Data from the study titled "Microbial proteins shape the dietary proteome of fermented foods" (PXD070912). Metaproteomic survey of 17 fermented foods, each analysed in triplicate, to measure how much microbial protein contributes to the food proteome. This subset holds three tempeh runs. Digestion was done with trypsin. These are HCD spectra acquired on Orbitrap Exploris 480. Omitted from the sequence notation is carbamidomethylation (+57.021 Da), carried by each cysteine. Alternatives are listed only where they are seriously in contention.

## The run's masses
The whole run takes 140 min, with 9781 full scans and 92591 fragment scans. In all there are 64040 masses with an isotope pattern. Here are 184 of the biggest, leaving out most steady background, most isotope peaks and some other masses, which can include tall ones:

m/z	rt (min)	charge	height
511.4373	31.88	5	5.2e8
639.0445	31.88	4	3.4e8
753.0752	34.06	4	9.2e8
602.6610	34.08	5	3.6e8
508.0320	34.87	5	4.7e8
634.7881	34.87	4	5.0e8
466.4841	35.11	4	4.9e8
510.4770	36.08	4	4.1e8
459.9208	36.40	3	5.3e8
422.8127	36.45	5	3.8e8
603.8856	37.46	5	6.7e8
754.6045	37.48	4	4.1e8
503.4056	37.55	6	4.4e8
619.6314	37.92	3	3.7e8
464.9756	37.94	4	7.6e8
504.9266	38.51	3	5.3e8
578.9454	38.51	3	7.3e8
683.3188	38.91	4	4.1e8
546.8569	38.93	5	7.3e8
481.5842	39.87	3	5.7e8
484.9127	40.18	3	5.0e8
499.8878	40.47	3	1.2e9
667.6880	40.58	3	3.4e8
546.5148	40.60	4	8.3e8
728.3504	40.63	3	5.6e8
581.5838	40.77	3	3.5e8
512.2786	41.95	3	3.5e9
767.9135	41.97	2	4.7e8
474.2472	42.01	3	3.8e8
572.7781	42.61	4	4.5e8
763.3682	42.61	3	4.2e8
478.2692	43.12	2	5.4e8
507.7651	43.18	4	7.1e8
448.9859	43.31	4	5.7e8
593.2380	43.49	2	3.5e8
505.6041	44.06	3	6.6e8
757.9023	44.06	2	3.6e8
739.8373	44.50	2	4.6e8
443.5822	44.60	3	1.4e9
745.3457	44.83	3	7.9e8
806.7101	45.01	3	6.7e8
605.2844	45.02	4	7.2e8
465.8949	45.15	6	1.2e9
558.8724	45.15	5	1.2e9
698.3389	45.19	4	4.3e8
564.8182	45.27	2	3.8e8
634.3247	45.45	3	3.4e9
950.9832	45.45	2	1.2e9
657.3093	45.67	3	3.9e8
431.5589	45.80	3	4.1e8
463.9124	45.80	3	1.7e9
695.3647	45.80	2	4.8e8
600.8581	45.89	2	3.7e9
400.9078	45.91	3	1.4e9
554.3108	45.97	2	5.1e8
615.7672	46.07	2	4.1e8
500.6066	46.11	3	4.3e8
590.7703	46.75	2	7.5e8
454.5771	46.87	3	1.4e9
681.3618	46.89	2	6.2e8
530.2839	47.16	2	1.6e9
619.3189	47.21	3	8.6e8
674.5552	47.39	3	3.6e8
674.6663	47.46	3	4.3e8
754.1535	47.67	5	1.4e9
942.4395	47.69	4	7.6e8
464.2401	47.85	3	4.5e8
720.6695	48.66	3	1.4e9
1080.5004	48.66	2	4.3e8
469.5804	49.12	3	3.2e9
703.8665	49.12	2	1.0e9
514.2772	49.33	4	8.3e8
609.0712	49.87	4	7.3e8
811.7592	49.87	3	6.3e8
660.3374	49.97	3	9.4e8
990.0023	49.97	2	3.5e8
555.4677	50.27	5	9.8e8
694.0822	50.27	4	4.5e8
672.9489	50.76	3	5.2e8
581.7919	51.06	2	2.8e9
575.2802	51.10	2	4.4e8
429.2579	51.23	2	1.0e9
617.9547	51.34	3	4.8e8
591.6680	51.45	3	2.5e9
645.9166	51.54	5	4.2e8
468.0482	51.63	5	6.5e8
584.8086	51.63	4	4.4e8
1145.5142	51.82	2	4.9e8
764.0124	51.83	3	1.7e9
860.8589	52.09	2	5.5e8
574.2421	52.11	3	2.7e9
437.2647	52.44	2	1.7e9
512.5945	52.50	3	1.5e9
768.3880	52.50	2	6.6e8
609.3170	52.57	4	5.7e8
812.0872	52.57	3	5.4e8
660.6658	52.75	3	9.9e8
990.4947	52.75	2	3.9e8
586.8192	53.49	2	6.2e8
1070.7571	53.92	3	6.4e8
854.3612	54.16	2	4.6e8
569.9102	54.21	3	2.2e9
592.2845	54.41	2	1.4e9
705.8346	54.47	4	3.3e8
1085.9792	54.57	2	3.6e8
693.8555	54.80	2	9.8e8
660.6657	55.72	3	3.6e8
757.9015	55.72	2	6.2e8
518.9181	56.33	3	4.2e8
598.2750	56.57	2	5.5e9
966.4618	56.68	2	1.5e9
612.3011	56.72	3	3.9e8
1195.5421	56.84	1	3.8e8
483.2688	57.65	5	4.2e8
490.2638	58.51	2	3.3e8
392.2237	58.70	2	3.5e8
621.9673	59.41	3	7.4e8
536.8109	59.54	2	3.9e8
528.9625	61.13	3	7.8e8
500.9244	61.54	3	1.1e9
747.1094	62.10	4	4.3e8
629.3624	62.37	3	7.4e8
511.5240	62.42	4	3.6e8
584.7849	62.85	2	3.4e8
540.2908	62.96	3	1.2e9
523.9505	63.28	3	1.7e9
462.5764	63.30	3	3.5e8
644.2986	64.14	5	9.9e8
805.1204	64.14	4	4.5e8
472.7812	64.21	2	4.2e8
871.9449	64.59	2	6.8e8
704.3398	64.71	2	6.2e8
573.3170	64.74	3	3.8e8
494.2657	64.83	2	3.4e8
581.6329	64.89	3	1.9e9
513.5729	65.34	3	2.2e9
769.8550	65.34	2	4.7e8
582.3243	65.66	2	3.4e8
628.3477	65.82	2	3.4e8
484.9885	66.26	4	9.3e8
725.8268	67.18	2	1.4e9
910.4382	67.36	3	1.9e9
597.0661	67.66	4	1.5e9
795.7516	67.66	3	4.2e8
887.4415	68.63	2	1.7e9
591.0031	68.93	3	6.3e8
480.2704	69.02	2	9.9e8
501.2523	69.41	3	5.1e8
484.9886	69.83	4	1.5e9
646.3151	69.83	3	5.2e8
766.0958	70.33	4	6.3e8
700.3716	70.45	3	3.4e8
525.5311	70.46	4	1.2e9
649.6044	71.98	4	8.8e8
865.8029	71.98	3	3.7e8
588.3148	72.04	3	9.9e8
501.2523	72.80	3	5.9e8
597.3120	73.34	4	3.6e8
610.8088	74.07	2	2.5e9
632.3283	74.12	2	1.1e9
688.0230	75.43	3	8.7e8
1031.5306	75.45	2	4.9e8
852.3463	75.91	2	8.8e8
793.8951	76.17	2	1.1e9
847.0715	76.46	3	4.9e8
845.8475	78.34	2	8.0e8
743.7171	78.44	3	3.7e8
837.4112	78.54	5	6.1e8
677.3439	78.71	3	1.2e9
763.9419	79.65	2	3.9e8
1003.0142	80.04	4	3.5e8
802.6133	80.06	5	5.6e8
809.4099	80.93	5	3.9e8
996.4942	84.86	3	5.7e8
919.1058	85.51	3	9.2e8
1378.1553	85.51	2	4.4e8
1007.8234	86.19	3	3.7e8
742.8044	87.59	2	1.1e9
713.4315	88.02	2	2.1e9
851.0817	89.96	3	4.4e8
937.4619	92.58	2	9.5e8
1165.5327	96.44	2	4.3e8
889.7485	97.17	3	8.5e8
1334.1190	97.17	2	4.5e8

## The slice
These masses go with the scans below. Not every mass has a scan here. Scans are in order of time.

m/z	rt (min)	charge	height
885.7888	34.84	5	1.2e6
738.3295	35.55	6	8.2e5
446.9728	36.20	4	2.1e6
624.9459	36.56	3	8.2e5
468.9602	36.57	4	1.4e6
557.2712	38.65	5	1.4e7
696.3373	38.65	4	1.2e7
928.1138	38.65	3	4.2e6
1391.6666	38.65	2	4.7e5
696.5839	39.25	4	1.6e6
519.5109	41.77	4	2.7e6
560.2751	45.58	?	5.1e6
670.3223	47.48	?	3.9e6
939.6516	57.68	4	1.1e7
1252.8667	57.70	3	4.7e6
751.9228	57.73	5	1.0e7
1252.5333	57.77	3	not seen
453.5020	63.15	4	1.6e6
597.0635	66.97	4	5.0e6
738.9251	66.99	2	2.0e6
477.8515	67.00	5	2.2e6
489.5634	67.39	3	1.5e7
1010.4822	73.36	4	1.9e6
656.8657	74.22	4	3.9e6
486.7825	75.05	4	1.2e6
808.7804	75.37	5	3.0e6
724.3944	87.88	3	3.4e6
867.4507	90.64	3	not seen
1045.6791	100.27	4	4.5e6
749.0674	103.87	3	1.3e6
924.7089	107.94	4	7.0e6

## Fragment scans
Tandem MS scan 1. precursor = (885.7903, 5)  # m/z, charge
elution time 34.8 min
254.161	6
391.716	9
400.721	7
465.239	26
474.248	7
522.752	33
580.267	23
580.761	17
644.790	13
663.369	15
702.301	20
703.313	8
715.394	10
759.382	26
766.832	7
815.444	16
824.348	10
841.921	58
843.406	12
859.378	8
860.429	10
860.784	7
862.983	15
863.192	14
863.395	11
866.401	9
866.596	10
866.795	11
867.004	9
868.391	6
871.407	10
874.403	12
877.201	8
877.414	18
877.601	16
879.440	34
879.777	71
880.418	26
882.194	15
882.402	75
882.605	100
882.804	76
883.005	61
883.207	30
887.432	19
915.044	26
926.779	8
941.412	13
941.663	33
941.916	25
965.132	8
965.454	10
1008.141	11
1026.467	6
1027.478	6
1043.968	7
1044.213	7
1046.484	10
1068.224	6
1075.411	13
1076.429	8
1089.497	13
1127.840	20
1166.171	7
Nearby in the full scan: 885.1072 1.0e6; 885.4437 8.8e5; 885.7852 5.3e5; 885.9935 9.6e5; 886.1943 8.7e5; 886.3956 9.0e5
Shortlist:
- RPSHGKHEDDEDEDEEEDQPRPDHPPQRPSRPEQQEP, 90%
Fragment matches:
- 254.161: b2
- 391.716: b7-H2O^2+
- 400.721: b7^2+
- 465.239: b8^2+
- 522.752: b9^2+
- 580.267: b10^2+
- 644.790: b11^2+
- 663.369: b6
- 702.301: b12^2+
- 759.382: y19^3+
- 766.832: b13^2+
- 824.348: b14^2+
- 841.921: y14^2+
- 866.401: y7-NH3
- 882.194: precursor-H2O^5+
- 882.402: precursor-NH3^5+
- 882.605: precursor-NH3^5+ iso1
- 882.804: precursor-NH3^5+ iso2
- 883.005: precursor-NH3^5+ iso3
- 915.044: b23^3+
- 926.779: y23^3+
- 1008.141: y25^3+
- 1026.467: b9-H2O
- 1027.478: b9-NH3
- 1046.484: y26^3+
- 1075.411: b18^2+
- 1089.497: y27^3+
- 1127.840: y28^3+
- 1166.171: y29^3+

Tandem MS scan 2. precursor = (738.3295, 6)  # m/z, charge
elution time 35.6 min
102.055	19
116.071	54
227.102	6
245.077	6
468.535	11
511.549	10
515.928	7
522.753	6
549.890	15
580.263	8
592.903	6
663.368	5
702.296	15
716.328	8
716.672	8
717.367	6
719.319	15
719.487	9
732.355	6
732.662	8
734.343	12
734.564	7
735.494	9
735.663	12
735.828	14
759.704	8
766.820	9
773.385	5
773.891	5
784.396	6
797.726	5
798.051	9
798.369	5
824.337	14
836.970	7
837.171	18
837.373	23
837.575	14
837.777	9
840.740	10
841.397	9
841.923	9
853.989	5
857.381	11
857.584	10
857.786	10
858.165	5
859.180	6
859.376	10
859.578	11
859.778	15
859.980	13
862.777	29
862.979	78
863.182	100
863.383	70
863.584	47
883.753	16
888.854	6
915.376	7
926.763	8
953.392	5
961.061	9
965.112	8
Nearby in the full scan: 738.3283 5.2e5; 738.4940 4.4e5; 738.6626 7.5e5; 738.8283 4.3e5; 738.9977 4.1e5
The same neutral mass as scan 1, at another charge. Recurring here: scan 1's b6, b9^2+, b10^2+, b12^2+, b13^2+, b14^2+, y14^2+ and y23^3+.
Shortlist:
- RPSHGKHEDDEDEDEEEDQPRPDHPPQRPSRPEQQEP, 90%
Fragment matches:
- 102.055: Imm-E
- 116.071: y1
- 227.102: y2-H2O
- 468.535: b12^3+
- 511.549: b13^3+
- 515.928: y13^3+
- 522.753: b9^2+
- 549.890: b14^3+
- 580.263: b10^2+
- 592.903: b15^3+
- 663.368: b6
- 702.296: b12^2+
- 735.494: precursor-NH3^6+
- 735.663: precursor-NH3^6+ iso1
- 735.828: precursor-NH3^6+ iso2
- 766.820: b13^2+
- 773.385: y13^2+
- 773.891: y13^2+ iso1
- 797.726: y20^3+
- 824.337: b14^2+
- 840.740: y21^3+
- 841.923: y14^2+
- 883.753: y22^3+
- 888.854: b15^2+
- 926.763: y23^3+
- 953.392: b16^2+
- 965.112: y24^3+

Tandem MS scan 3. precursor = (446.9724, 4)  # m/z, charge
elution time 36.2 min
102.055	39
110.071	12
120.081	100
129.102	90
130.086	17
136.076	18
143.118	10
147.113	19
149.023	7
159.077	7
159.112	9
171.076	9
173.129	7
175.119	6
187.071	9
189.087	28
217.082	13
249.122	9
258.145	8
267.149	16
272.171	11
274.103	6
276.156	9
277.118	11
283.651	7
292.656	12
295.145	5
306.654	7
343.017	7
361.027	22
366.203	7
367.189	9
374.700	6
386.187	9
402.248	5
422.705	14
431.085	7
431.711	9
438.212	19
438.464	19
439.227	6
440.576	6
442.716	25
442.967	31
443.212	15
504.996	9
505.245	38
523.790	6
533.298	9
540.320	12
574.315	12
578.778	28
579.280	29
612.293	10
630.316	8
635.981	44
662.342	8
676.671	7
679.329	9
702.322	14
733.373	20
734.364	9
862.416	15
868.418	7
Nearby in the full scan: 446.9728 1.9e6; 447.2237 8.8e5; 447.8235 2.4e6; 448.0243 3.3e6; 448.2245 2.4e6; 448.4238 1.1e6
Shortlist:
- KKGEGEFFEAEKEEK, 99%
Fragment matches:
- 102.055: Imm-E
- 120.081: Imm-F
- 129.102: b2^2+
- 130.086: y1-NH3
- 147.113: y1
- 159.077: int(GE-CO)
- 187.071: int(GE)
- 249.122: int(EF-CO)
- 258.145: y2-H2O
- 267.149: y4^2+
- 276.156: y2
- 277.118: int(EF)
- 295.145: int(FF)
- 306.654: b6-NH3^2+
- 367.189: y6^2+
- 386.187: y9^3+
- 422.705: y7-H2O^2+
- 431.711: y7^2+
- 442.716: precursor-NH3^4+
- 442.967: precursor-NH3^4+ iso1
- 505.245: y8^2+
- 533.298: y4
- 578.778: y9^2+
- 579.280: y9^2+ iso1
- 612.293: b6-NH3
- 662.342: y5
- 733.373: y6
- 862.416: y7

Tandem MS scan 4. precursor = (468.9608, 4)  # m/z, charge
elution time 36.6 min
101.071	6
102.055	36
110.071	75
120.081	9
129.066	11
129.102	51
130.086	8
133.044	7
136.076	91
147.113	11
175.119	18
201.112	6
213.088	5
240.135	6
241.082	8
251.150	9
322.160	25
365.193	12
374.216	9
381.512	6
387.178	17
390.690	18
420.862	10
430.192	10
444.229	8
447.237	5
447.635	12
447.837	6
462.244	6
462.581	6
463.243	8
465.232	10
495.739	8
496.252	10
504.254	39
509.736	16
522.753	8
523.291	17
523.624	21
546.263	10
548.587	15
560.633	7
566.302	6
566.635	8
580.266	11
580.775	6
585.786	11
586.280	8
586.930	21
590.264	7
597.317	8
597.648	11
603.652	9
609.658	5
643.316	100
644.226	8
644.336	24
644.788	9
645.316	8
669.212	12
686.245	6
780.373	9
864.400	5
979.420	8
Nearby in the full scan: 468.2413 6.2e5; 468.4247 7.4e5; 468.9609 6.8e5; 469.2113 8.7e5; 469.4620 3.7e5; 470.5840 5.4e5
Shortlist:
- NDDRDSYNLHPGDAQR, 99%
Fragment matches:
- 101.071: Imm-Q
- 110.071: Imm-H
- 136.076: Imm-Y
- 175.119: y1
- 251.150: int(LH)
- 322.160: y6^2+
- 365.193: int(NLH)
- 374.216: y3
- 390.690: y7^2+
- 447.237: y8^2+
- 462.244: int(NLHP)
- 495.739: y9-NH3^2+
- 504.254: y9^2+
- 546.263: y5
- 548.587: y14^3+
- 585.786: y10^2+
- 586.930: y15^3+
- 643.316: y6
- 686.245: b6-NH3
- 780.373: y7

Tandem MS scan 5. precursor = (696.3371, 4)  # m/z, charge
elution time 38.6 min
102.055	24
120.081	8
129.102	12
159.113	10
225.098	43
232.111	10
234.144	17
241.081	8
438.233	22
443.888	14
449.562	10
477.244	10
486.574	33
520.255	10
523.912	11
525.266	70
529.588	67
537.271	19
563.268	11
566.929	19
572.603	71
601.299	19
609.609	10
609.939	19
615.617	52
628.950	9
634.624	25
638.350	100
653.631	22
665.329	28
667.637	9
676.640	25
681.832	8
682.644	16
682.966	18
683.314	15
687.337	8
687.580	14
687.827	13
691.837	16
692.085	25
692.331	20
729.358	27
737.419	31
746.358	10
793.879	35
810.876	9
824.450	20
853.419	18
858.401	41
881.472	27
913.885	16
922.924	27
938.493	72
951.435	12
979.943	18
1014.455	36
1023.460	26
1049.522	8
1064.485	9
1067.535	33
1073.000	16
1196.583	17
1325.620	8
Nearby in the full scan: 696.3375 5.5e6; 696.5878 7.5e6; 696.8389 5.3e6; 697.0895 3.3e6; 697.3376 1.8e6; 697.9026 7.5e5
Shortlist:
- SHGGRKQGQHQQQEEEGGSVLSGFSK, 99%
Fragment matches:
- 102.055: Imm-E
- 120.081: Imm-F
- 129.102: y1-H2O
- 225.098: b2
- 234.144: y2
- 438.233: y4
- 443.888: b12^3+
- 486.574: b13^3+
- 525.266: y5
- 529.588: b14^3+
- 537.271: b10^2+
- 572.603: b15^3+
- 601.299: b11^2+
- 615.617: b16^3+
- 634.624: b17^3+
- 638.350: y6
- 653.631: b18^3+
- 665.329: b12^2+
- 682.644: b19^3+
- 691.837: precursor-H2O^4+
- 692.085: precursor-NH3^4+
- 692.331: precursor-NH3^4+ iso1
- 729.358: b13^2+
- 737.419: y7
- 793.879: b14^2+
- 824.450: y8
- 853.419: y24^3+
- 858.401: b15^2+
- 881.472: y9
- 922.924: b16^2+
- 938.493: y10
- 951.435: b17^2+
- 979.943: b18^2+
- 1014.455: b19-H2O^2+
- 1023.460: b19^2+
- 1049.522: y11-H2O
- 1064.485: b20-NH3^2+
- 1067.535: y11
- 1073.000: b20^2+
- 1196.583: y12
- 1325.620: y13

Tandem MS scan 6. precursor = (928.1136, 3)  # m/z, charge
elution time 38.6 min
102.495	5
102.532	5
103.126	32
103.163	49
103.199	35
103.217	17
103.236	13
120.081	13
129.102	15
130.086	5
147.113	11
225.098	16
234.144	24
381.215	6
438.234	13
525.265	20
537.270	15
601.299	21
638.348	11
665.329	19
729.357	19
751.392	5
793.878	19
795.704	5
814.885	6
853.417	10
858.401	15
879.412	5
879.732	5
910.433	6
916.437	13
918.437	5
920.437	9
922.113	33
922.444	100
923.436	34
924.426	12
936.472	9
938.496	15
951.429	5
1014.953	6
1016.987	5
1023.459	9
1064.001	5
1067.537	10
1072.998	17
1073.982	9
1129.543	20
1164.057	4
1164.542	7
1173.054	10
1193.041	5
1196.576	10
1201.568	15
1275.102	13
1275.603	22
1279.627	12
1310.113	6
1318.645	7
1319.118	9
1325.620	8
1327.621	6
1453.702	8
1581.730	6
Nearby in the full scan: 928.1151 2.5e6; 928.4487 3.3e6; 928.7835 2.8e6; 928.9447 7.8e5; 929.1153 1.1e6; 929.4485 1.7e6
Same neutral mass as scan 5, at another charge and at about the same time. Recurring here: that scan's y4, y5, y6, y10, y11, y12, y13 and y24^3+.
Shortlist:
- SHGGRKQGQHQQQEEEGGSVLSGFSK, 99%
Fragment matches:
- 120.081: Imm-F
- 129.102: y1-H2O
- 130.086: y1-NH3
- 147.113: y1
- 225.098: b2
- 234.144: y2
- 381.215: y3
- 438.234: y4
- 525.265: y5
- 537.270: b10^2+
- 601.299: b11^2+
- 638.348: y6
- 665.329: b12^2+
- 729.357: b13^2+
- 751.392: b7
- 793.878: b14^2+
- 853.417: y24^3+
- 858.401: b15^2+
- 922.113: precursor-H2O^3+
- 922.444: precursor-NH3^3+
- 936.472: b9
- 938.496: y10
- 951.429: b17^2+
- 1014.953: b19-NH3^2+
- 1023.459: b19^2+
- 1064.001: b20-H2O^2+
- 1067.537: y11
- 1072.998: b20^2+
- 1129.543: b21^2+
- 1164.057: b22-H2O^2+
- 1164.542: b22-NH3^2+
- 1173.054: b22^2+
- 1193.041: b23-NH3^2+
- 1196.576: y12
- 1201.568: b23^2+
- 1275.102: b24^2+
- 1275.603: b24^2+ iso1
- 1279.627: y24^2+
- 1310.113: b25-NH3^2+
- 1325.620: y13
- 1581.730: y15

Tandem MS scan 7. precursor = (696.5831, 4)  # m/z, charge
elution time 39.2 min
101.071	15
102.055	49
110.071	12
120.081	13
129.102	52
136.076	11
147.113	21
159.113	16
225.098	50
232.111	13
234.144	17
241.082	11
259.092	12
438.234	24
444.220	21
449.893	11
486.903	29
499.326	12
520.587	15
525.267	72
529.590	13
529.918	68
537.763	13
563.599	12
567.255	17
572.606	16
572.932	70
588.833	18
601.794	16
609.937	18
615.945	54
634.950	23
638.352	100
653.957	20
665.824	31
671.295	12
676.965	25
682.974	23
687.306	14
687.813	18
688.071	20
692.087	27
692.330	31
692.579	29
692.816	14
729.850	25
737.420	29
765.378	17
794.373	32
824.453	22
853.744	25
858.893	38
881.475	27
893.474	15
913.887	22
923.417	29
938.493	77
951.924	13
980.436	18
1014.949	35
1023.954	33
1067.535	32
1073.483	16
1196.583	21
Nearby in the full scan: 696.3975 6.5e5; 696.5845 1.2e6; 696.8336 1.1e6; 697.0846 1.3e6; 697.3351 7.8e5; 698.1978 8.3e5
Shortlist:
- SHGGRKQ(deam)GQHQQQEEEGGSVLSGFSK, 50%
- SHGGRKQGQ(deam)HQQQEEEGGSVLSGFSK, 40%
Positional isomers that this scan does not fully resolve.
Fragment matches (best match):
- 101.071: Imm-Q
- 102.055: Imm-E
- 110.071: Imm-H
- 120.081: Imm-F
- 129.102: y1-H2O
- 147.113: y1
- 225.098: b2
- 234.144: y2
- 241.082: int(EE-H2O)
- 259.092: int(EE)
- 438.234: y4
- 444.220: b12^3+
- 486.903: b13^3+
- 525.267: y5
- 529.918: b14^3+
- 537.763: b10^2+
- 572.932: b15^3+
- 601.794: b11^2+
- 615.945: b16^3+
- 634.950: b17^3+
- 638.352: y6
- 653.957: b18^3+
- 665.824: b12^2+
- 682.974: b19^3+
- 692.087: precursor-H2O^4+
- 692.330: precursor-NH3^4+
- 692.579: precursor-NH3^4+ iso1
- 729.850: b13^2+
- 737.420: y7
- 794.373: b14^2+
- 824.453: y8
- 853.744: y24^3+
- 858.893: b15^2+
- 881.475: y9
- 923.417: b16^2+
- 938.493: y10
- 951.924: b17^2+
- 980.436: b18^2+
- 1014.949: b19-H2O^2+
- 1023.954: b19^2+
- 1067.535: y11
- 1073.483: b20^2+
- 1196.583: y12

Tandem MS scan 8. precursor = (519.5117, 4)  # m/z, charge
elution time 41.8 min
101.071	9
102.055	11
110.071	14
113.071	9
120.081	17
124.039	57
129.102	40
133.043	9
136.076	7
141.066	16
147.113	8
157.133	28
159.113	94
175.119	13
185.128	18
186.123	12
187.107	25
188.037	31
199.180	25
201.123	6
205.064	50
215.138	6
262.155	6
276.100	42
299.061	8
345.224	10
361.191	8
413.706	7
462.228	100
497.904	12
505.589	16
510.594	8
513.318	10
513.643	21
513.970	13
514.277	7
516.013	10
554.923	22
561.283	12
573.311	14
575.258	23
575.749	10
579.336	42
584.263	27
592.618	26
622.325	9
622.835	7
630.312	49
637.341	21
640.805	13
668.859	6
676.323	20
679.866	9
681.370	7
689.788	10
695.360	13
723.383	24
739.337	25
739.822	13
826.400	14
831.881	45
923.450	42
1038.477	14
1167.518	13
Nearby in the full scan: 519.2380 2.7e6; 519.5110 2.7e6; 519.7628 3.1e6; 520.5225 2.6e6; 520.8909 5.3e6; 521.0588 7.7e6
Shortlist:
- SVLIGKVDCDEHKSLCSK, 90%
Fragment matches:
- 102.055: Imm-E
- 110.071: Imm-H
- 129.102: y1-H2O
- 133.043: Imm-C(cam)
- 147.113: y1
- 159.113: a2
- 187.107: b2
- 554.923: y14^3+
- 592.618: y15^3+
- 630.312: y16^3+
- 689.788: y11^2+
- 831.881: y14^2+
Another precursor seems to contribute: GM(ox)AIEDPSCPHGIR, charge 3, m/z 519.24; its peaks: y1 175.119, b2 205.064, b3 276.100, y3 345.224, y5 579.336, y7 826.400, y8 923.450, y9 1038.477, y10 1167.518

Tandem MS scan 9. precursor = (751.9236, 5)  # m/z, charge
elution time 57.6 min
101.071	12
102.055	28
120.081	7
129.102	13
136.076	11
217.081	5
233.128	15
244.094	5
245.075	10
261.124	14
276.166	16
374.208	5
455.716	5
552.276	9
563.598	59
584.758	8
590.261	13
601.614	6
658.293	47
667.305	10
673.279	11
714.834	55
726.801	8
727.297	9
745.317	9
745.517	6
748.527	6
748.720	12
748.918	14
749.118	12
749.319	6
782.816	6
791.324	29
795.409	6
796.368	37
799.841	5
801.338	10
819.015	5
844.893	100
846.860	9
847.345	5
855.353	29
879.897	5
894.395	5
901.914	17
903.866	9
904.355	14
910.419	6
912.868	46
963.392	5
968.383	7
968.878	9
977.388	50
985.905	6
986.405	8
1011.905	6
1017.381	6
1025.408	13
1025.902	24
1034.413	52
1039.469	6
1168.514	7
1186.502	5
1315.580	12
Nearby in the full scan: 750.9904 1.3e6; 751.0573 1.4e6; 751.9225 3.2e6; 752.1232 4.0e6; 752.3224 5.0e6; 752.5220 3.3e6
Shortlist:
- EREEEQQEQHEEQDENPYIFEEDKDFETR, 99%
Fragment matches:
- 101.071: Imm-Q
- 102.055: a1
- 120.081: Imm-F
- 136.076: Imm-Y
- 217.081: int(DE-CO)
- 233.128: int(PY-CO)
- 244.094: int(QD)
- 245.075: int(DE)
- 261.124: int(PY)
- 276.166: y2
- 374.208: int(PYI)
- 455.716: y7^2+
- 552.276: y4
- 563.598: y13^3+
- 584.758: y9^2+
- 601.614: y14^3+
- 658.293: y10^2+
- 667.305: y5
- 673.279: b5
- 714.834: y11^2+
- 726.801: b11^2+
- 727.297: b11^2+ iso1
- 782.816: b12-NH3^2+
- 791.324: b12^2+
- 796.368: y12^2+
- 801.338: b6
- 844.893: y13^2+
- 855.353: b13^2+
- 901.914: y14^2+
- 903.866: b14-H2O^2+
- 904.355: b14-NH3^2+
- 910.419: y7
- 912.868: b14^2+
- 968.383: b15-H2O^2+
- 968.878: b15-NH3^2+
- 977.388: b15^2+
- 1025.408: b16-H2O^2+
- 1025.902: b16-NH3^2+
- 1034.413: b16^2+
- 1039.469: y8
- 1168.514: y9
- 1186.502: b9
- 1315.580: y10

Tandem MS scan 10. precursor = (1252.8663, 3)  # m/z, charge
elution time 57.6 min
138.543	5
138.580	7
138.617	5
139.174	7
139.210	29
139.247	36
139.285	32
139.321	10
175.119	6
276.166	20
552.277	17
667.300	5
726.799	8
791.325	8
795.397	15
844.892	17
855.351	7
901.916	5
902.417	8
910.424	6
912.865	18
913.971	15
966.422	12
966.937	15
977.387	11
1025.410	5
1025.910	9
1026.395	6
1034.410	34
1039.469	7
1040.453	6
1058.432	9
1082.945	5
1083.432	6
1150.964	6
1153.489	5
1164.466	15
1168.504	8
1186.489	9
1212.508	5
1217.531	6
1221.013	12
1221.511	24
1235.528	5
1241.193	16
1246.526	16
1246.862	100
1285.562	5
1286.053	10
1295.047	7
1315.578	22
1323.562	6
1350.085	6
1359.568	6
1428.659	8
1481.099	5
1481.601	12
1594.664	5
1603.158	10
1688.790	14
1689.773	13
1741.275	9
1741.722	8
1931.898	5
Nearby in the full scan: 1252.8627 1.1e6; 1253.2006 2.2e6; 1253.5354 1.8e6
Shortlist:
- EREEEQQEQHEEQDENPYIFEEDKDFETR selected as M+1, 90%
Fragment matches:
- 175.119: y1
- 276.166: y2
- 552.277: y4
- 667.300: y5
- 726.799: b11^2+
- 791.325: b12^2+
- 795.397: y6
- 844.892: y13^2+
- 855.351: b13^2+
- 901.916: y14^2+
- 902.417: y14^2+ iso1
- 910.424: y7
- 912.865: b14^2+
- 977.387: b15^2+
- 1025.410: b16-H2O^2+
- 1025.910: b16-H2O^2+ iso1
- 1034.410: b16^2+
- 1039.469: y8
- 1058.432: b8
- 1082.945: b17^2+
- 1164.466: b18^2+
- 1168.504: y9
- 1186.489: b9
- 1212.508: b19-NH3^2+
- 1221.013: b19^2+
- 1221.511: b19^2+ iso1
- 1246.526: precursor-H2O^3+
- 1246.862: precursor-NH3^3+
- 1285.562: y20^2+
- 1286.053: y20^2+ iso1
- 1315.578: y10
- 1323.562: b10
- 1428.659: y11
- 1481.099: b23^2+
- 1481.601: b23^2+ iso1
- 1688.790: y13

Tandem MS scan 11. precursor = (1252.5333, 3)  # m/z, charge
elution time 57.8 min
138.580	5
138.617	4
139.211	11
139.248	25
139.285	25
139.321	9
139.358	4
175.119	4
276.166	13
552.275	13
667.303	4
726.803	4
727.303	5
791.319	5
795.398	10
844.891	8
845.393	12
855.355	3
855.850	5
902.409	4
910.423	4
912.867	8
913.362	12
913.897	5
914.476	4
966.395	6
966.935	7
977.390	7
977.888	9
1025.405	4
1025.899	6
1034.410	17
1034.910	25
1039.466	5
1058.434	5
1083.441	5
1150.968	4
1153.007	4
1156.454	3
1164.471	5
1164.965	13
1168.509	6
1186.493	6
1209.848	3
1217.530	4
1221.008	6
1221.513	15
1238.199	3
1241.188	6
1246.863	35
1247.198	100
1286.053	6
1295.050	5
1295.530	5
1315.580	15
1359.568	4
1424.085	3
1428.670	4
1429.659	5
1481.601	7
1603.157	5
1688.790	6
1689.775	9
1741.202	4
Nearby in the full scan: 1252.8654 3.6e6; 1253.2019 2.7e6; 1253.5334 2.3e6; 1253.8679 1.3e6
Same neutral mass as scan 9, at another charge and at about the same time. Shared peaks include that scan's y2, y4, y5, y7, y8, y9, y10 and y13^2+.
Shortlist:
- EREEEQQEQHEEQDENPYIFEEDKDFETR, 99%
Fragment matches:
- 175.119: y1
- 276.166: y2
- 552.275: y4
- 667.303: y5
- 726.803: b11^2+
- 727.303: b11^2+ iso1
- 791.319: b12^2+
- 795.398: y6
- 844.891: y13^2+
- 845.393: y13^2+ iso1
- 855.355: b13^2+
- 855.850: b13^2+ iso1
- 910.423: y7
- 912.867: b14^2+
- 913.362: b14^2+ iso1
- 977.390: b15^2+
- 977.888: b15^2+ iso1
- 1025.405: b16-H2O^2+
- 1025.899: b16-NH3^2+
- 1034.410: b16^2+
- 1034.910: b16^2+ iso1
- 1039.466: y8
- 1058.434: b8
- 1164.471: b18^2+
- 1164.965: b18^2+ iso1
- 1168.509: y9
- 1186.493: b9
- 1221.008: b19^2+
- 1221.513: b19^2+ iso1
- 1246.863: precursor-NH3^3+
- 1247.198: precursor-NH3^3+ iso1
- 1315.580: y10
- 1428.670: y11
- 1688.790: y13

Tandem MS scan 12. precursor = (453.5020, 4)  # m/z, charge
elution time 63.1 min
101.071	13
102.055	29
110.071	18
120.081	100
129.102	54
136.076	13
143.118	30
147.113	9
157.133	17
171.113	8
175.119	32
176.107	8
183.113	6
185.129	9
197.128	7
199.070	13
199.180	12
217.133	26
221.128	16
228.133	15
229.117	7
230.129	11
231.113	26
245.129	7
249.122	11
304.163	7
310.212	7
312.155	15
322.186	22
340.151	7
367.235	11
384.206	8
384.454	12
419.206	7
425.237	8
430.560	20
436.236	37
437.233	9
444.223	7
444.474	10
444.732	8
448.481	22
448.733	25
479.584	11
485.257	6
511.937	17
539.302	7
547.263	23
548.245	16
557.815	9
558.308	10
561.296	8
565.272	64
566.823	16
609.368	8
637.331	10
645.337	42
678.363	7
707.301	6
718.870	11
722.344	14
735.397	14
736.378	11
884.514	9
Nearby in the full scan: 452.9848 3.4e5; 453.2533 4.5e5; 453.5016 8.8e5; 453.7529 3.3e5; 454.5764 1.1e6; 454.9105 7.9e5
Shortlist:
- FTEKSKLLQGIENFR selected as M+1, 90%
Fragment matches:
- 101.071: Imm-Q
- 102.055: Imm-E
- 120.081: Imm-F
- 175.119: y1
- 221.128: a2
- 231.113: b2-H2O
- 249.122: b2
- 322.186: y2
- 419.206: y3-NH3
- 436.236: y3
- 547.263: y4-H2O
- 548.245: y4-NH3
- 557.815: b10-H2O^2+
- 558.308: b10-NH3^2+
- 565.272: y4
- 566.823: b10^2+
- 678.363: y5

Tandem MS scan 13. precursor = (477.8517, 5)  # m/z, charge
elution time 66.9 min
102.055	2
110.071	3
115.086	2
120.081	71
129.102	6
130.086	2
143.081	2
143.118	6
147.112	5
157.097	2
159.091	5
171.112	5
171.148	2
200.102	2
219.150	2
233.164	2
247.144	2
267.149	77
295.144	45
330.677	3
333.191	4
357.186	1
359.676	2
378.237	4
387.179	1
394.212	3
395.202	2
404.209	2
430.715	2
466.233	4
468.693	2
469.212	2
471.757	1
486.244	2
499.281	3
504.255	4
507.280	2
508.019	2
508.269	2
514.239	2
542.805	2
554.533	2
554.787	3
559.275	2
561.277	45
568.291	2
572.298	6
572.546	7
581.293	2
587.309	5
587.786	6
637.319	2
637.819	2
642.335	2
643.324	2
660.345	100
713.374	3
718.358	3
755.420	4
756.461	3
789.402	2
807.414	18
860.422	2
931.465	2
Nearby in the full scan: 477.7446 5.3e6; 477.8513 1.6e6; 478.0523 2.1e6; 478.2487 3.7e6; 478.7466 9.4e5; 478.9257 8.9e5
Shortlist:
- VAADLRDKATAVGWAAAHFSAEK, 90%
Fragment matches:
- 102.055: Imm-E
- 110.071: Imm-H
- 120.081: Imm-F
- 129.102: y1-H2O
- 130.086: y1-NH3
- 143.118: a2
- 147.112: y1
- 159.091: Imm-W
- 171.112: b2
- 359.676: y6^2+
- 395.202: y7^2+
- 430.715: y8^2+
- 466.233: y9^2+
- 559.275: y10^2+
- 581.293: y5
- 587.786: y11^2+
- 637.319: y12^2+
- 637.819: y12^2+ iso1
- 718.358: y6
- 789.402: y7
- 860.422: y8
- 931.465: y9

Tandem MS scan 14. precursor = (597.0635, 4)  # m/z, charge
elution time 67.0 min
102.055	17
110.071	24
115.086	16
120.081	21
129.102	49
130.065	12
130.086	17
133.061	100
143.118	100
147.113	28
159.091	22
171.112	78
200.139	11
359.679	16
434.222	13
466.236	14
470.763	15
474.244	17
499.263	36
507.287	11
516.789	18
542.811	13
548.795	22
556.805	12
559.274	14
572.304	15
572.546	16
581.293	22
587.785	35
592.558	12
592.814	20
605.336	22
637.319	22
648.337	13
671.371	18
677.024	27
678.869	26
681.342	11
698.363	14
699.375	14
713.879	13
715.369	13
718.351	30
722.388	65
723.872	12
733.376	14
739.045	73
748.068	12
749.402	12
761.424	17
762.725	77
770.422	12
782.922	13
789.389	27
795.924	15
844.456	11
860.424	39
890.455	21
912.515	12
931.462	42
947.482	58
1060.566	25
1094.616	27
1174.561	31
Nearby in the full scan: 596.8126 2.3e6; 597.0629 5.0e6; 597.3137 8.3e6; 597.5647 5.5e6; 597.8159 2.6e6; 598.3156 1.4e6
The same neutral mass as scan 13, in a different charge state and at about the same time. The peaks in common include that scan's y6^2+, y7, y8, y9, y9^2+, y10^2+, y11^2+ and y12^2+.
Shortlist:
- VAADLRDKATAVGWAAAHFSAEK, 99%
Fragment matches:
- 102.055: Imm-E
- 110.071: Imm-H
- 120.081: Imm-F
- 129.102: y1-H2O
- 130.086: y1-NH3
- 143.118: a2
- 147.113: y1
- 159.091: Imm-W
- 171.112: b2
- 200.139: int(KA)
- 359.679: y6^2+
- 434.222: y4
- 466.236: y9^2+
- 470.763: b9^2+
- 556.805: b11^2+
- 559.274: y10^2+
- 581.293: y5
- 587.785: y11^2+
- 592.558: precursor-H2O^4+
- 637.319: y12^2+
- 677.024: y19^3+
- 715.369: y20^3+
- 718.351: y6
- 739.045: y21^3+
- 762.725: y22^3+
- 789.389: y7
- 860.424: y8
- 931.462: y9
- 1174.561: y11

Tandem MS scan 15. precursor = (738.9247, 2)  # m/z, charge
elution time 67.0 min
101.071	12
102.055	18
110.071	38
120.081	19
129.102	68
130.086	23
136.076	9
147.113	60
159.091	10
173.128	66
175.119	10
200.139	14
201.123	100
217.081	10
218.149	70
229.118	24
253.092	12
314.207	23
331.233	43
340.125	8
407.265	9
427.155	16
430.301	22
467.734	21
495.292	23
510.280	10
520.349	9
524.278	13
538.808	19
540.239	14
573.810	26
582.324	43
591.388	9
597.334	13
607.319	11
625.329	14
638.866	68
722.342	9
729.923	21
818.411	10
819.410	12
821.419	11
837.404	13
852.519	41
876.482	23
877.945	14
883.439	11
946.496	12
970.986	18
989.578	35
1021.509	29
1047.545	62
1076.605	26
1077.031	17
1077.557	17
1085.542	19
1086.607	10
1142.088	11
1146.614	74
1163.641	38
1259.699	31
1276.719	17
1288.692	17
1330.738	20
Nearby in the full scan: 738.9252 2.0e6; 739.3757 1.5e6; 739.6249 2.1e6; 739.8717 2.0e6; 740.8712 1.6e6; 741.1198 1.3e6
Shortlist:
- SILSSHDPPIVLAK, 99%
Fragment matches:
- 110.071: Imm-H
- 129.102: y1-H2O
- 130.086: y1-NH3
- 147.113: y1
- 173.128: a2
- 200.139: y2-H2O
- 201.123: b2
- 218.149: y2
- 253.092: int(HD)
- 314.207: b3
- 331.233: y3
- 340.125: int(SHD)
- 407.265: int(PPIV)
- 427.155: int(SSHD)
- 430.301: y4
- 467.734: b9^2+
- 495.292: y9^2+
- 520.349: int(PPIVL)
- 524.278: b10^2+
- 538.808: y10^2+
- 573.810: b11^2+
- 582.324: y11^2+
- 591.388: int(PPIVLA)
- 597.334: a6
- 607.319: b6-H2O
- 625.329: b6
- 638.866: y12^2+
- 722.342: b7-H2O
- 729.923: precursor-H2O^2+
- 837.404: b8
- 852.519: y8
- 989.578: y9
- 1047.545: b10
- 1076.605: y10
- 1146.614: b11
- 1163.641: y11
- 1259.699: b12
- 1276.719: y12
- 1330.738: b13

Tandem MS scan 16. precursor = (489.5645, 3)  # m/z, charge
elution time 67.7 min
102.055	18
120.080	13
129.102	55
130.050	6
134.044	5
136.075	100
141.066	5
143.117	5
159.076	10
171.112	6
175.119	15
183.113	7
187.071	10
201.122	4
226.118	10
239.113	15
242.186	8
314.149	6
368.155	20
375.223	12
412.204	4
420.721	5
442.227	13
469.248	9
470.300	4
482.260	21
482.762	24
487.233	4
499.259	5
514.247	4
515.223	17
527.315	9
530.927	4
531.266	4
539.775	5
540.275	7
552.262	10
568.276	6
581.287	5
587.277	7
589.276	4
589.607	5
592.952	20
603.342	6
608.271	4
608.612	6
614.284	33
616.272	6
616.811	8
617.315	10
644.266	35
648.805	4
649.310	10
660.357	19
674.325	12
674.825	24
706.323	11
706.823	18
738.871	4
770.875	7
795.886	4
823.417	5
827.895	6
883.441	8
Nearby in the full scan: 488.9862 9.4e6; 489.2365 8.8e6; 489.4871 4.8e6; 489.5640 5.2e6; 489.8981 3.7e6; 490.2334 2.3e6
Shortlist:
- THEFEYGDLKLD, 99%
Fragment matches:
- 102.055: Imm-E
- 120.080: Imm-F
- 134.044: y1
- 136.075: Imm-Y
- 239.113: b2
- 368.155: b3
- 375.223: y3
- 470.300: y4-H2O
- 515.223: b4
- 616.272: a5
- 644.266: b5
- 660.357: y6
- 823.417: y7

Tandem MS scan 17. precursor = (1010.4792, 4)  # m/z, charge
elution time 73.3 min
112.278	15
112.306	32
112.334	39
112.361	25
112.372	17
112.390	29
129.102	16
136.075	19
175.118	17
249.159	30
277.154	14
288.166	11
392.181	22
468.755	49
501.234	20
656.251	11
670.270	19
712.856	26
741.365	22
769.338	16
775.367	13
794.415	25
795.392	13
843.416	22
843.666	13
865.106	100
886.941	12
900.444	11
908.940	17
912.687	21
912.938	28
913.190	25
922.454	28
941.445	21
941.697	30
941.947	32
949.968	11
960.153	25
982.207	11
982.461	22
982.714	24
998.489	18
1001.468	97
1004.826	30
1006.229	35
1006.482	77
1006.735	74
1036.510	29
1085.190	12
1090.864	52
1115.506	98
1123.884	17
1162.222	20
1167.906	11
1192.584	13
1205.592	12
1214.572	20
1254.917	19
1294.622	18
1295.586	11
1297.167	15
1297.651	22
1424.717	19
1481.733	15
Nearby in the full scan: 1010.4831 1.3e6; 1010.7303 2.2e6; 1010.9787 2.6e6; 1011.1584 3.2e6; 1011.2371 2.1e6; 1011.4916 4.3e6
Shortlist:
- IYDYDVYNDLGDPDKGENHARPVLGGNDTFPYPRR, 90%
Fragment matches:
- 136.075: Imm-Y
- 175.118: y1
- 249.159: a2
- 277.154: b2
- 392.181: b3
- 468.755: y7^2+
- 670.270: b5
- 769.338: b6
- 794.415: y21^3+
- 865.106: y23^3+
- 912.687: y32^4+
- 912.938: y32^4+ iso1
- 913.190: y32^4+ iso2
- 922.454: y25^3+
- 941.445: y33^4+
- 941.697: y33^4+ iso1
- 941.947: y33^4+ iso2
- 960.153: y26^3+
- 982.207: y34^4+
- 982.461: y34^4+ iso1
- 982.714: y34^4+ iso2
- 998.489: y27^3+
- 1006.229: precursor-NH3^4+
- 1006.482: precursor-NH3^4+ iso1
- 1006.735: precursor-NH3^4+ iso2
- 1036.510: y28^3+
- 1090.864: y29^3+
- 1123.884: y30^3+
- 1162.222: y31^3+
- 1254.917: y33^3+

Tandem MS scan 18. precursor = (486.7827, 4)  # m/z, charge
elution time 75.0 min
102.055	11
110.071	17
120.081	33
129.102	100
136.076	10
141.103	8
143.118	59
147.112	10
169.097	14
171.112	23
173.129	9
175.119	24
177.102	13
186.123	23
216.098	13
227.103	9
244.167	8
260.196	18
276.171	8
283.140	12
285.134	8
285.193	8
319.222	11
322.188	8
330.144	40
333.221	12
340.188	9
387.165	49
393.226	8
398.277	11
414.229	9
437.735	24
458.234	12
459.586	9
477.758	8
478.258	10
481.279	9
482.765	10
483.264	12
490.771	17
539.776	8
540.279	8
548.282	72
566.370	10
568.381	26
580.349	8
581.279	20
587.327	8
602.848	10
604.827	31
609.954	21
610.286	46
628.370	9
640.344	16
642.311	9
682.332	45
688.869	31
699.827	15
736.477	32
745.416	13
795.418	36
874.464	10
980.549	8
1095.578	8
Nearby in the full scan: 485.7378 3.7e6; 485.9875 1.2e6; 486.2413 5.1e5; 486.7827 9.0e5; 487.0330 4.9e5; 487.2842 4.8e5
Shortlist:
- AVGKVLPALNGKLTGMAFR selected as M+1, 90%
Fragment matches:
- 120.081: Imm-F
- 143.118: a2
- 171.112: b2
- 175.119: y1
- 285.193: int(VGK)
- 322.188: y2
- 333.221: b7^2+
- 393.226: y3
- 398.277: int(GKVL)
- 490.771: y9^2+
- 568.381: b6
- 581.279: y5
- 682.332: y6
- 736.477: b8
- 795.418: y7
- 980.549: y9

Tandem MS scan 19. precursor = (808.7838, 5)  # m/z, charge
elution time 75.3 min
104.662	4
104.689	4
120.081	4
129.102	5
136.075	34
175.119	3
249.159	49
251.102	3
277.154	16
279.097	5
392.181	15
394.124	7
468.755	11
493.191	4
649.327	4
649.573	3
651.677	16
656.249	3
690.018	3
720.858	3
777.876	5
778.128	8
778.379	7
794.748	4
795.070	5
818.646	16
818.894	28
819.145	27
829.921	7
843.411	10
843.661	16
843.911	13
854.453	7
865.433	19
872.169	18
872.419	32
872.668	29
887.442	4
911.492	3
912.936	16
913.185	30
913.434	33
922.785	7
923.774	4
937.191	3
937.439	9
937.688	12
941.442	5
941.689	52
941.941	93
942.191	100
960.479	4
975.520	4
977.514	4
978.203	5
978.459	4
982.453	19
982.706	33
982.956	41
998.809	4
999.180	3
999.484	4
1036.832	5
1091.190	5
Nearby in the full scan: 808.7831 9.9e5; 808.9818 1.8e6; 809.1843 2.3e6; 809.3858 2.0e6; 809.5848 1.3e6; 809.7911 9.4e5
Shortlist:
- IYDYDVYNDLGDPDKGENHARPVLGGN(deam)DTFPYPRR, 20%
- IYDYDVYN(deam)DLGDPDKGENHARPVLGGNDTFPYPRR, 10%
- IYDYDVYNDLGDPDKGEN(deam)HARPVLGGNDTFPYPRR, 10%
Positional isomers that this scan does not fully resolve.
Fragment matches (best match):
- 120.081: Imm-F
- 136.075: Imm-Y
- 175.119: y1
- 249.159: a2
- 277.154: b2
- 392.181: b3
- 468.755: y7^2+
- 690.018: y18^3+
- 865.433: y23^3+
- 922.785: y25^3+
- 960.479: y26^3+
- 998.809: y27^3+
- 1036.832: y28^3+
- 1091.190: y29^3+

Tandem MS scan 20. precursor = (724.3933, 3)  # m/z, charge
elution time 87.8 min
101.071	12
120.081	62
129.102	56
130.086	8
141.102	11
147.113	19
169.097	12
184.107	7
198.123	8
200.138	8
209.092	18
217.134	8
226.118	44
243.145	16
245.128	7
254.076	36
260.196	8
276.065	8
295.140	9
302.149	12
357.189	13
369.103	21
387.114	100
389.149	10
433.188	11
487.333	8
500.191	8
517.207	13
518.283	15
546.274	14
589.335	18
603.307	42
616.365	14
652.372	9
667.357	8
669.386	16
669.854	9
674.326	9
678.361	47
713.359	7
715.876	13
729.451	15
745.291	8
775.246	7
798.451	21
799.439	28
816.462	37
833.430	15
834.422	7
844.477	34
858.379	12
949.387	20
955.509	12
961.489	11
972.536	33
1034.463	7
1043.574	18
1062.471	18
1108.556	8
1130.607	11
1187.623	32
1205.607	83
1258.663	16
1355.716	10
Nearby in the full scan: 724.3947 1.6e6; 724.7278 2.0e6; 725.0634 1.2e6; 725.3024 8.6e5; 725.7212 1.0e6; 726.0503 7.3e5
Shortlist:
- QVKELAFPAGSAQDIENLIK, 99%
Fragment matches:
- 101.071: a1
- 120.081: Imm-F
- 129.102: y1-H2O
- 130.086: y1-NH3
- 141.102: int(PA-CO)
- 147.113: y1
- 169.097: int(PA)
- 200.138: a2
- 217.134: int(FP-CO)
- 226.118: int(PAG)
- 245.128: int(FP)
- 260.196: y2
- 616.365: y5
- 652.372: b6-NH3
- 669.386: b6
- 669.854: y13-NH3^2+
- 678.361: y13^2+
- 713.359: b14-NH3^2+
- 729.451: y6
- 798.451: b7-H2O
- 799.439: b7-NH3
- 816.462: b7
- 834.422: b16-NH3^2+
- 844.477: y7
- 955.509: y8-NH3
- 972.536: y8
- 1043.574: y9
- 1130.607: y10
- 1187.623: y11
- 1258.663: y12
- 1355.716: y13

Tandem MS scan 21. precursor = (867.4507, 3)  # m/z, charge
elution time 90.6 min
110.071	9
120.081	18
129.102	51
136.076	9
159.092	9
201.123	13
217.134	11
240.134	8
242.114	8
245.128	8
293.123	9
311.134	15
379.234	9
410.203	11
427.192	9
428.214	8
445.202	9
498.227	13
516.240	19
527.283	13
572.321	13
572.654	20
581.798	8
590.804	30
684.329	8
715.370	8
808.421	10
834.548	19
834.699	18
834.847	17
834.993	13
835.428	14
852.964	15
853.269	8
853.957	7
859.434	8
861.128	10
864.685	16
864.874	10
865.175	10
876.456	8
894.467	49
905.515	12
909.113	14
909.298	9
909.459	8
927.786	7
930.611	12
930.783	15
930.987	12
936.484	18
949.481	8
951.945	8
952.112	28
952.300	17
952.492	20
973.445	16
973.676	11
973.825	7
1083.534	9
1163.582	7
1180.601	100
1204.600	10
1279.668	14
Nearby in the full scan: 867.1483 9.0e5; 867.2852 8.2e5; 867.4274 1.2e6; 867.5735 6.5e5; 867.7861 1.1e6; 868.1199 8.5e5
Shortlist:
- AASGSAAPAPIPGSSVVPFTTMQSAVAK, 90%
Fragment matches:
- 120.081: Imm-F
- 129.102: y1-H2O
- 201.123: y2-NH3
- 240.134: int(AAP)
- 242.114: int(PGS)
- 379.234: int(PAPI)
- 427.192: b6-H2O
- 428.214: int(PGSSV)
- 445.202: b6
- 498.227: b7-H2O
- 516.240: b7
- 527.283: int(PGSSVV)
- 581.798: y11-H2O^2+
- 590.804: y11^2+
- 684.329: b9
- 835.428: y8
- 876.456: b11-H2O
- 894.467: b11
- 936.484: y9
- 1163.582: y11-NH3
- 1180.601: y11
- 1204.600: b15-H2O
- 1279.668: y12

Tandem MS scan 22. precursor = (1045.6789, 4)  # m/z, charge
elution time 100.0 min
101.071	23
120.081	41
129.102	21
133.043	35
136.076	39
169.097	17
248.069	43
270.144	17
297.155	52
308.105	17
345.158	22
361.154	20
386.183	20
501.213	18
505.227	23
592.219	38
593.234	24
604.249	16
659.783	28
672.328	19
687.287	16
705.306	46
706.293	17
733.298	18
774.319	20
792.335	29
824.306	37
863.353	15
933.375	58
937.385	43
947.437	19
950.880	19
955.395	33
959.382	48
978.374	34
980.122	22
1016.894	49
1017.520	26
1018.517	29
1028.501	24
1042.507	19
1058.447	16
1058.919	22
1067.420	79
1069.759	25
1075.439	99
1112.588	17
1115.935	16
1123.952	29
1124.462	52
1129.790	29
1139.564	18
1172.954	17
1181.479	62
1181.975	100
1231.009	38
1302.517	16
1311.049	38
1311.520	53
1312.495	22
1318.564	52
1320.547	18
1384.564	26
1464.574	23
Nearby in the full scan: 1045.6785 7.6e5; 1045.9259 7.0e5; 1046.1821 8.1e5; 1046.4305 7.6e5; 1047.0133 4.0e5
Shortlist: none found
Seems to contain ions of: SCICALSYPAQCFCVDITDFCYEPCKPSEDDKEN, charge 4, m/z 1045.43; its peaks: b2 248.069, b3 361.154, y4 505.227, b5 592.219, b6 705.306, b7 792.335, y8 933.375, b8 955.395, y11 1318.564

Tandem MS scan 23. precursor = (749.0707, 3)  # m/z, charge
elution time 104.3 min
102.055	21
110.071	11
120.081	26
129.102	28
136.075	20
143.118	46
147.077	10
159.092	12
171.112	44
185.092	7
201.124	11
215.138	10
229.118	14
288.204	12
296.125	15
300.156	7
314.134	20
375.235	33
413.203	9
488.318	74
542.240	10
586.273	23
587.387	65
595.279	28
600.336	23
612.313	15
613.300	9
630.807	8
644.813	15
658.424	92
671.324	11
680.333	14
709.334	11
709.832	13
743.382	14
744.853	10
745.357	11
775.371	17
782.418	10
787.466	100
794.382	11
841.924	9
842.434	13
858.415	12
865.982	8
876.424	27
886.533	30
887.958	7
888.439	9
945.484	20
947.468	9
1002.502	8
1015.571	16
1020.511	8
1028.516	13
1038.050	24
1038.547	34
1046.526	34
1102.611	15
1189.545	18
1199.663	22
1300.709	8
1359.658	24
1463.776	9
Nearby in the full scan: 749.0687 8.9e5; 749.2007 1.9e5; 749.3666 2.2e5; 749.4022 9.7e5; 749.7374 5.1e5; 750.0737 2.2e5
Shortlist:
- VAPTYHLYTPSEVEAVISRL, 90%
Fragment matches:
- 102.055: Imm-E
- 110.071: Imm-H
- 136.075: Imm-Y
- 143.118: a2
- 171.112: b2
- 185.092: int(PS)
- 201.124: int(IS)
- 229.118: int(EV)
- 288.204: y2
- 296.125: int(PSE-H2O)
- 300.156: int(VEA)
- 314.134: int(PSE)
- 375.235: y3
- 413.203: int(PSEV)
- 488.318: y4
- 587.387: y5
- 600.336: y11^2+
- 612.313: int(PTYHL)
- 658.424: y6
- 671.324: b12-H2O^2+
- 680.333: b12^2+
- 782.418: b7
- 787.466: y7
- 794.382: b14^2+
- 886.533: y8
- 945.484: b8
- 1015.571: y9
- 1028.516: b9-H2O
- 1038.050: y18^2+
- 1038.547: y18^2+ iso1
- 1046.526: b9
- 1102.611: y10
- 1199.663: y11
- 1300.709: y12
- 1359.658: b12
- 1463.776: y13

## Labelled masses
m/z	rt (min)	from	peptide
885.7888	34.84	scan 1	RPSHGKHEDDEDEDEEEDQPRPDHPPQRPSRPEQQEP
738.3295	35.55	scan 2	RPSHGKHEDDEDEDEEEDQPRPDHPPQRPSRPEQQEP
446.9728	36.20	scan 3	KKGEGEFFEAEKEEK
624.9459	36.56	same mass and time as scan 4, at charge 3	NDDRDSYNLHPGDAQR
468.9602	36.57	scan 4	NDDRDSYNLHPGDAQR
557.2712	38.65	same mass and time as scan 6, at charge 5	SHGGRKQGQHQQQEEEGGSVLSGFSK
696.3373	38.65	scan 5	SHGGRKQGQHQQQEEEGGSVLSGFSK
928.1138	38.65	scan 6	SHGGRKQGQHQQQEEEGGSVLSGFSK
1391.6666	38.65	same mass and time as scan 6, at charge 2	SHGGRKQGQHQQQEEEGGSVLSGFSK
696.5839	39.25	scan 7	SHGGRKQ(deam)GQHQQQEEEGGSVLSGFSK (site uncertain)
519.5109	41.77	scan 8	SVLIGKVDCDEHKSLCSK
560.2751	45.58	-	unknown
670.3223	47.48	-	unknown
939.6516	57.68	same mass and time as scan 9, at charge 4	EREEEQQEQHEEQDENPYIFEEDKDFETR
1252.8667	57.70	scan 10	EREEEQQEQHEEQDENPYIFEEDKDFETR selected as M+1
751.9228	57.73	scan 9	EREEEQQEQHEEQDENPYIFEEDKDFETR
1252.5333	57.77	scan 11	EREEEQQEQHEEQDENPYIFEEDKDFETR
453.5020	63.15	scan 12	FTEKSKLLQGIENFR selected as M+1
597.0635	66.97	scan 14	VAADLRDKATAVGWAAAHFSAEK
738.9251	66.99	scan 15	SILSSHDPPIVLAK
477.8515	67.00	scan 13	VAADLRDKATAVGWAAAHFSAEK
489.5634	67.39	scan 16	THEFEYGDLKLD
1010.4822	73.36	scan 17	IYDYDVYNDLGDPDKGENHARPVLGGNDTFPYPRR
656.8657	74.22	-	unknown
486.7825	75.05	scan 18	AVGKVLPALNGKLTGMAFR selected as M+1
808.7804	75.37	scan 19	IYDYDVYNDLGDPDKGENHARPVLGGN(deam)DTFPYPRR (only a guess)
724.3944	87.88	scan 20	QVKELAFPAGSAQDIENLIK
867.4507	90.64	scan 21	AASGSAAPAPIPGSSVVPFTTMQSAVAK
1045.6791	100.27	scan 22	unknown
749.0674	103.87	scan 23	VAPTYHLYTPSEVEAVISRL
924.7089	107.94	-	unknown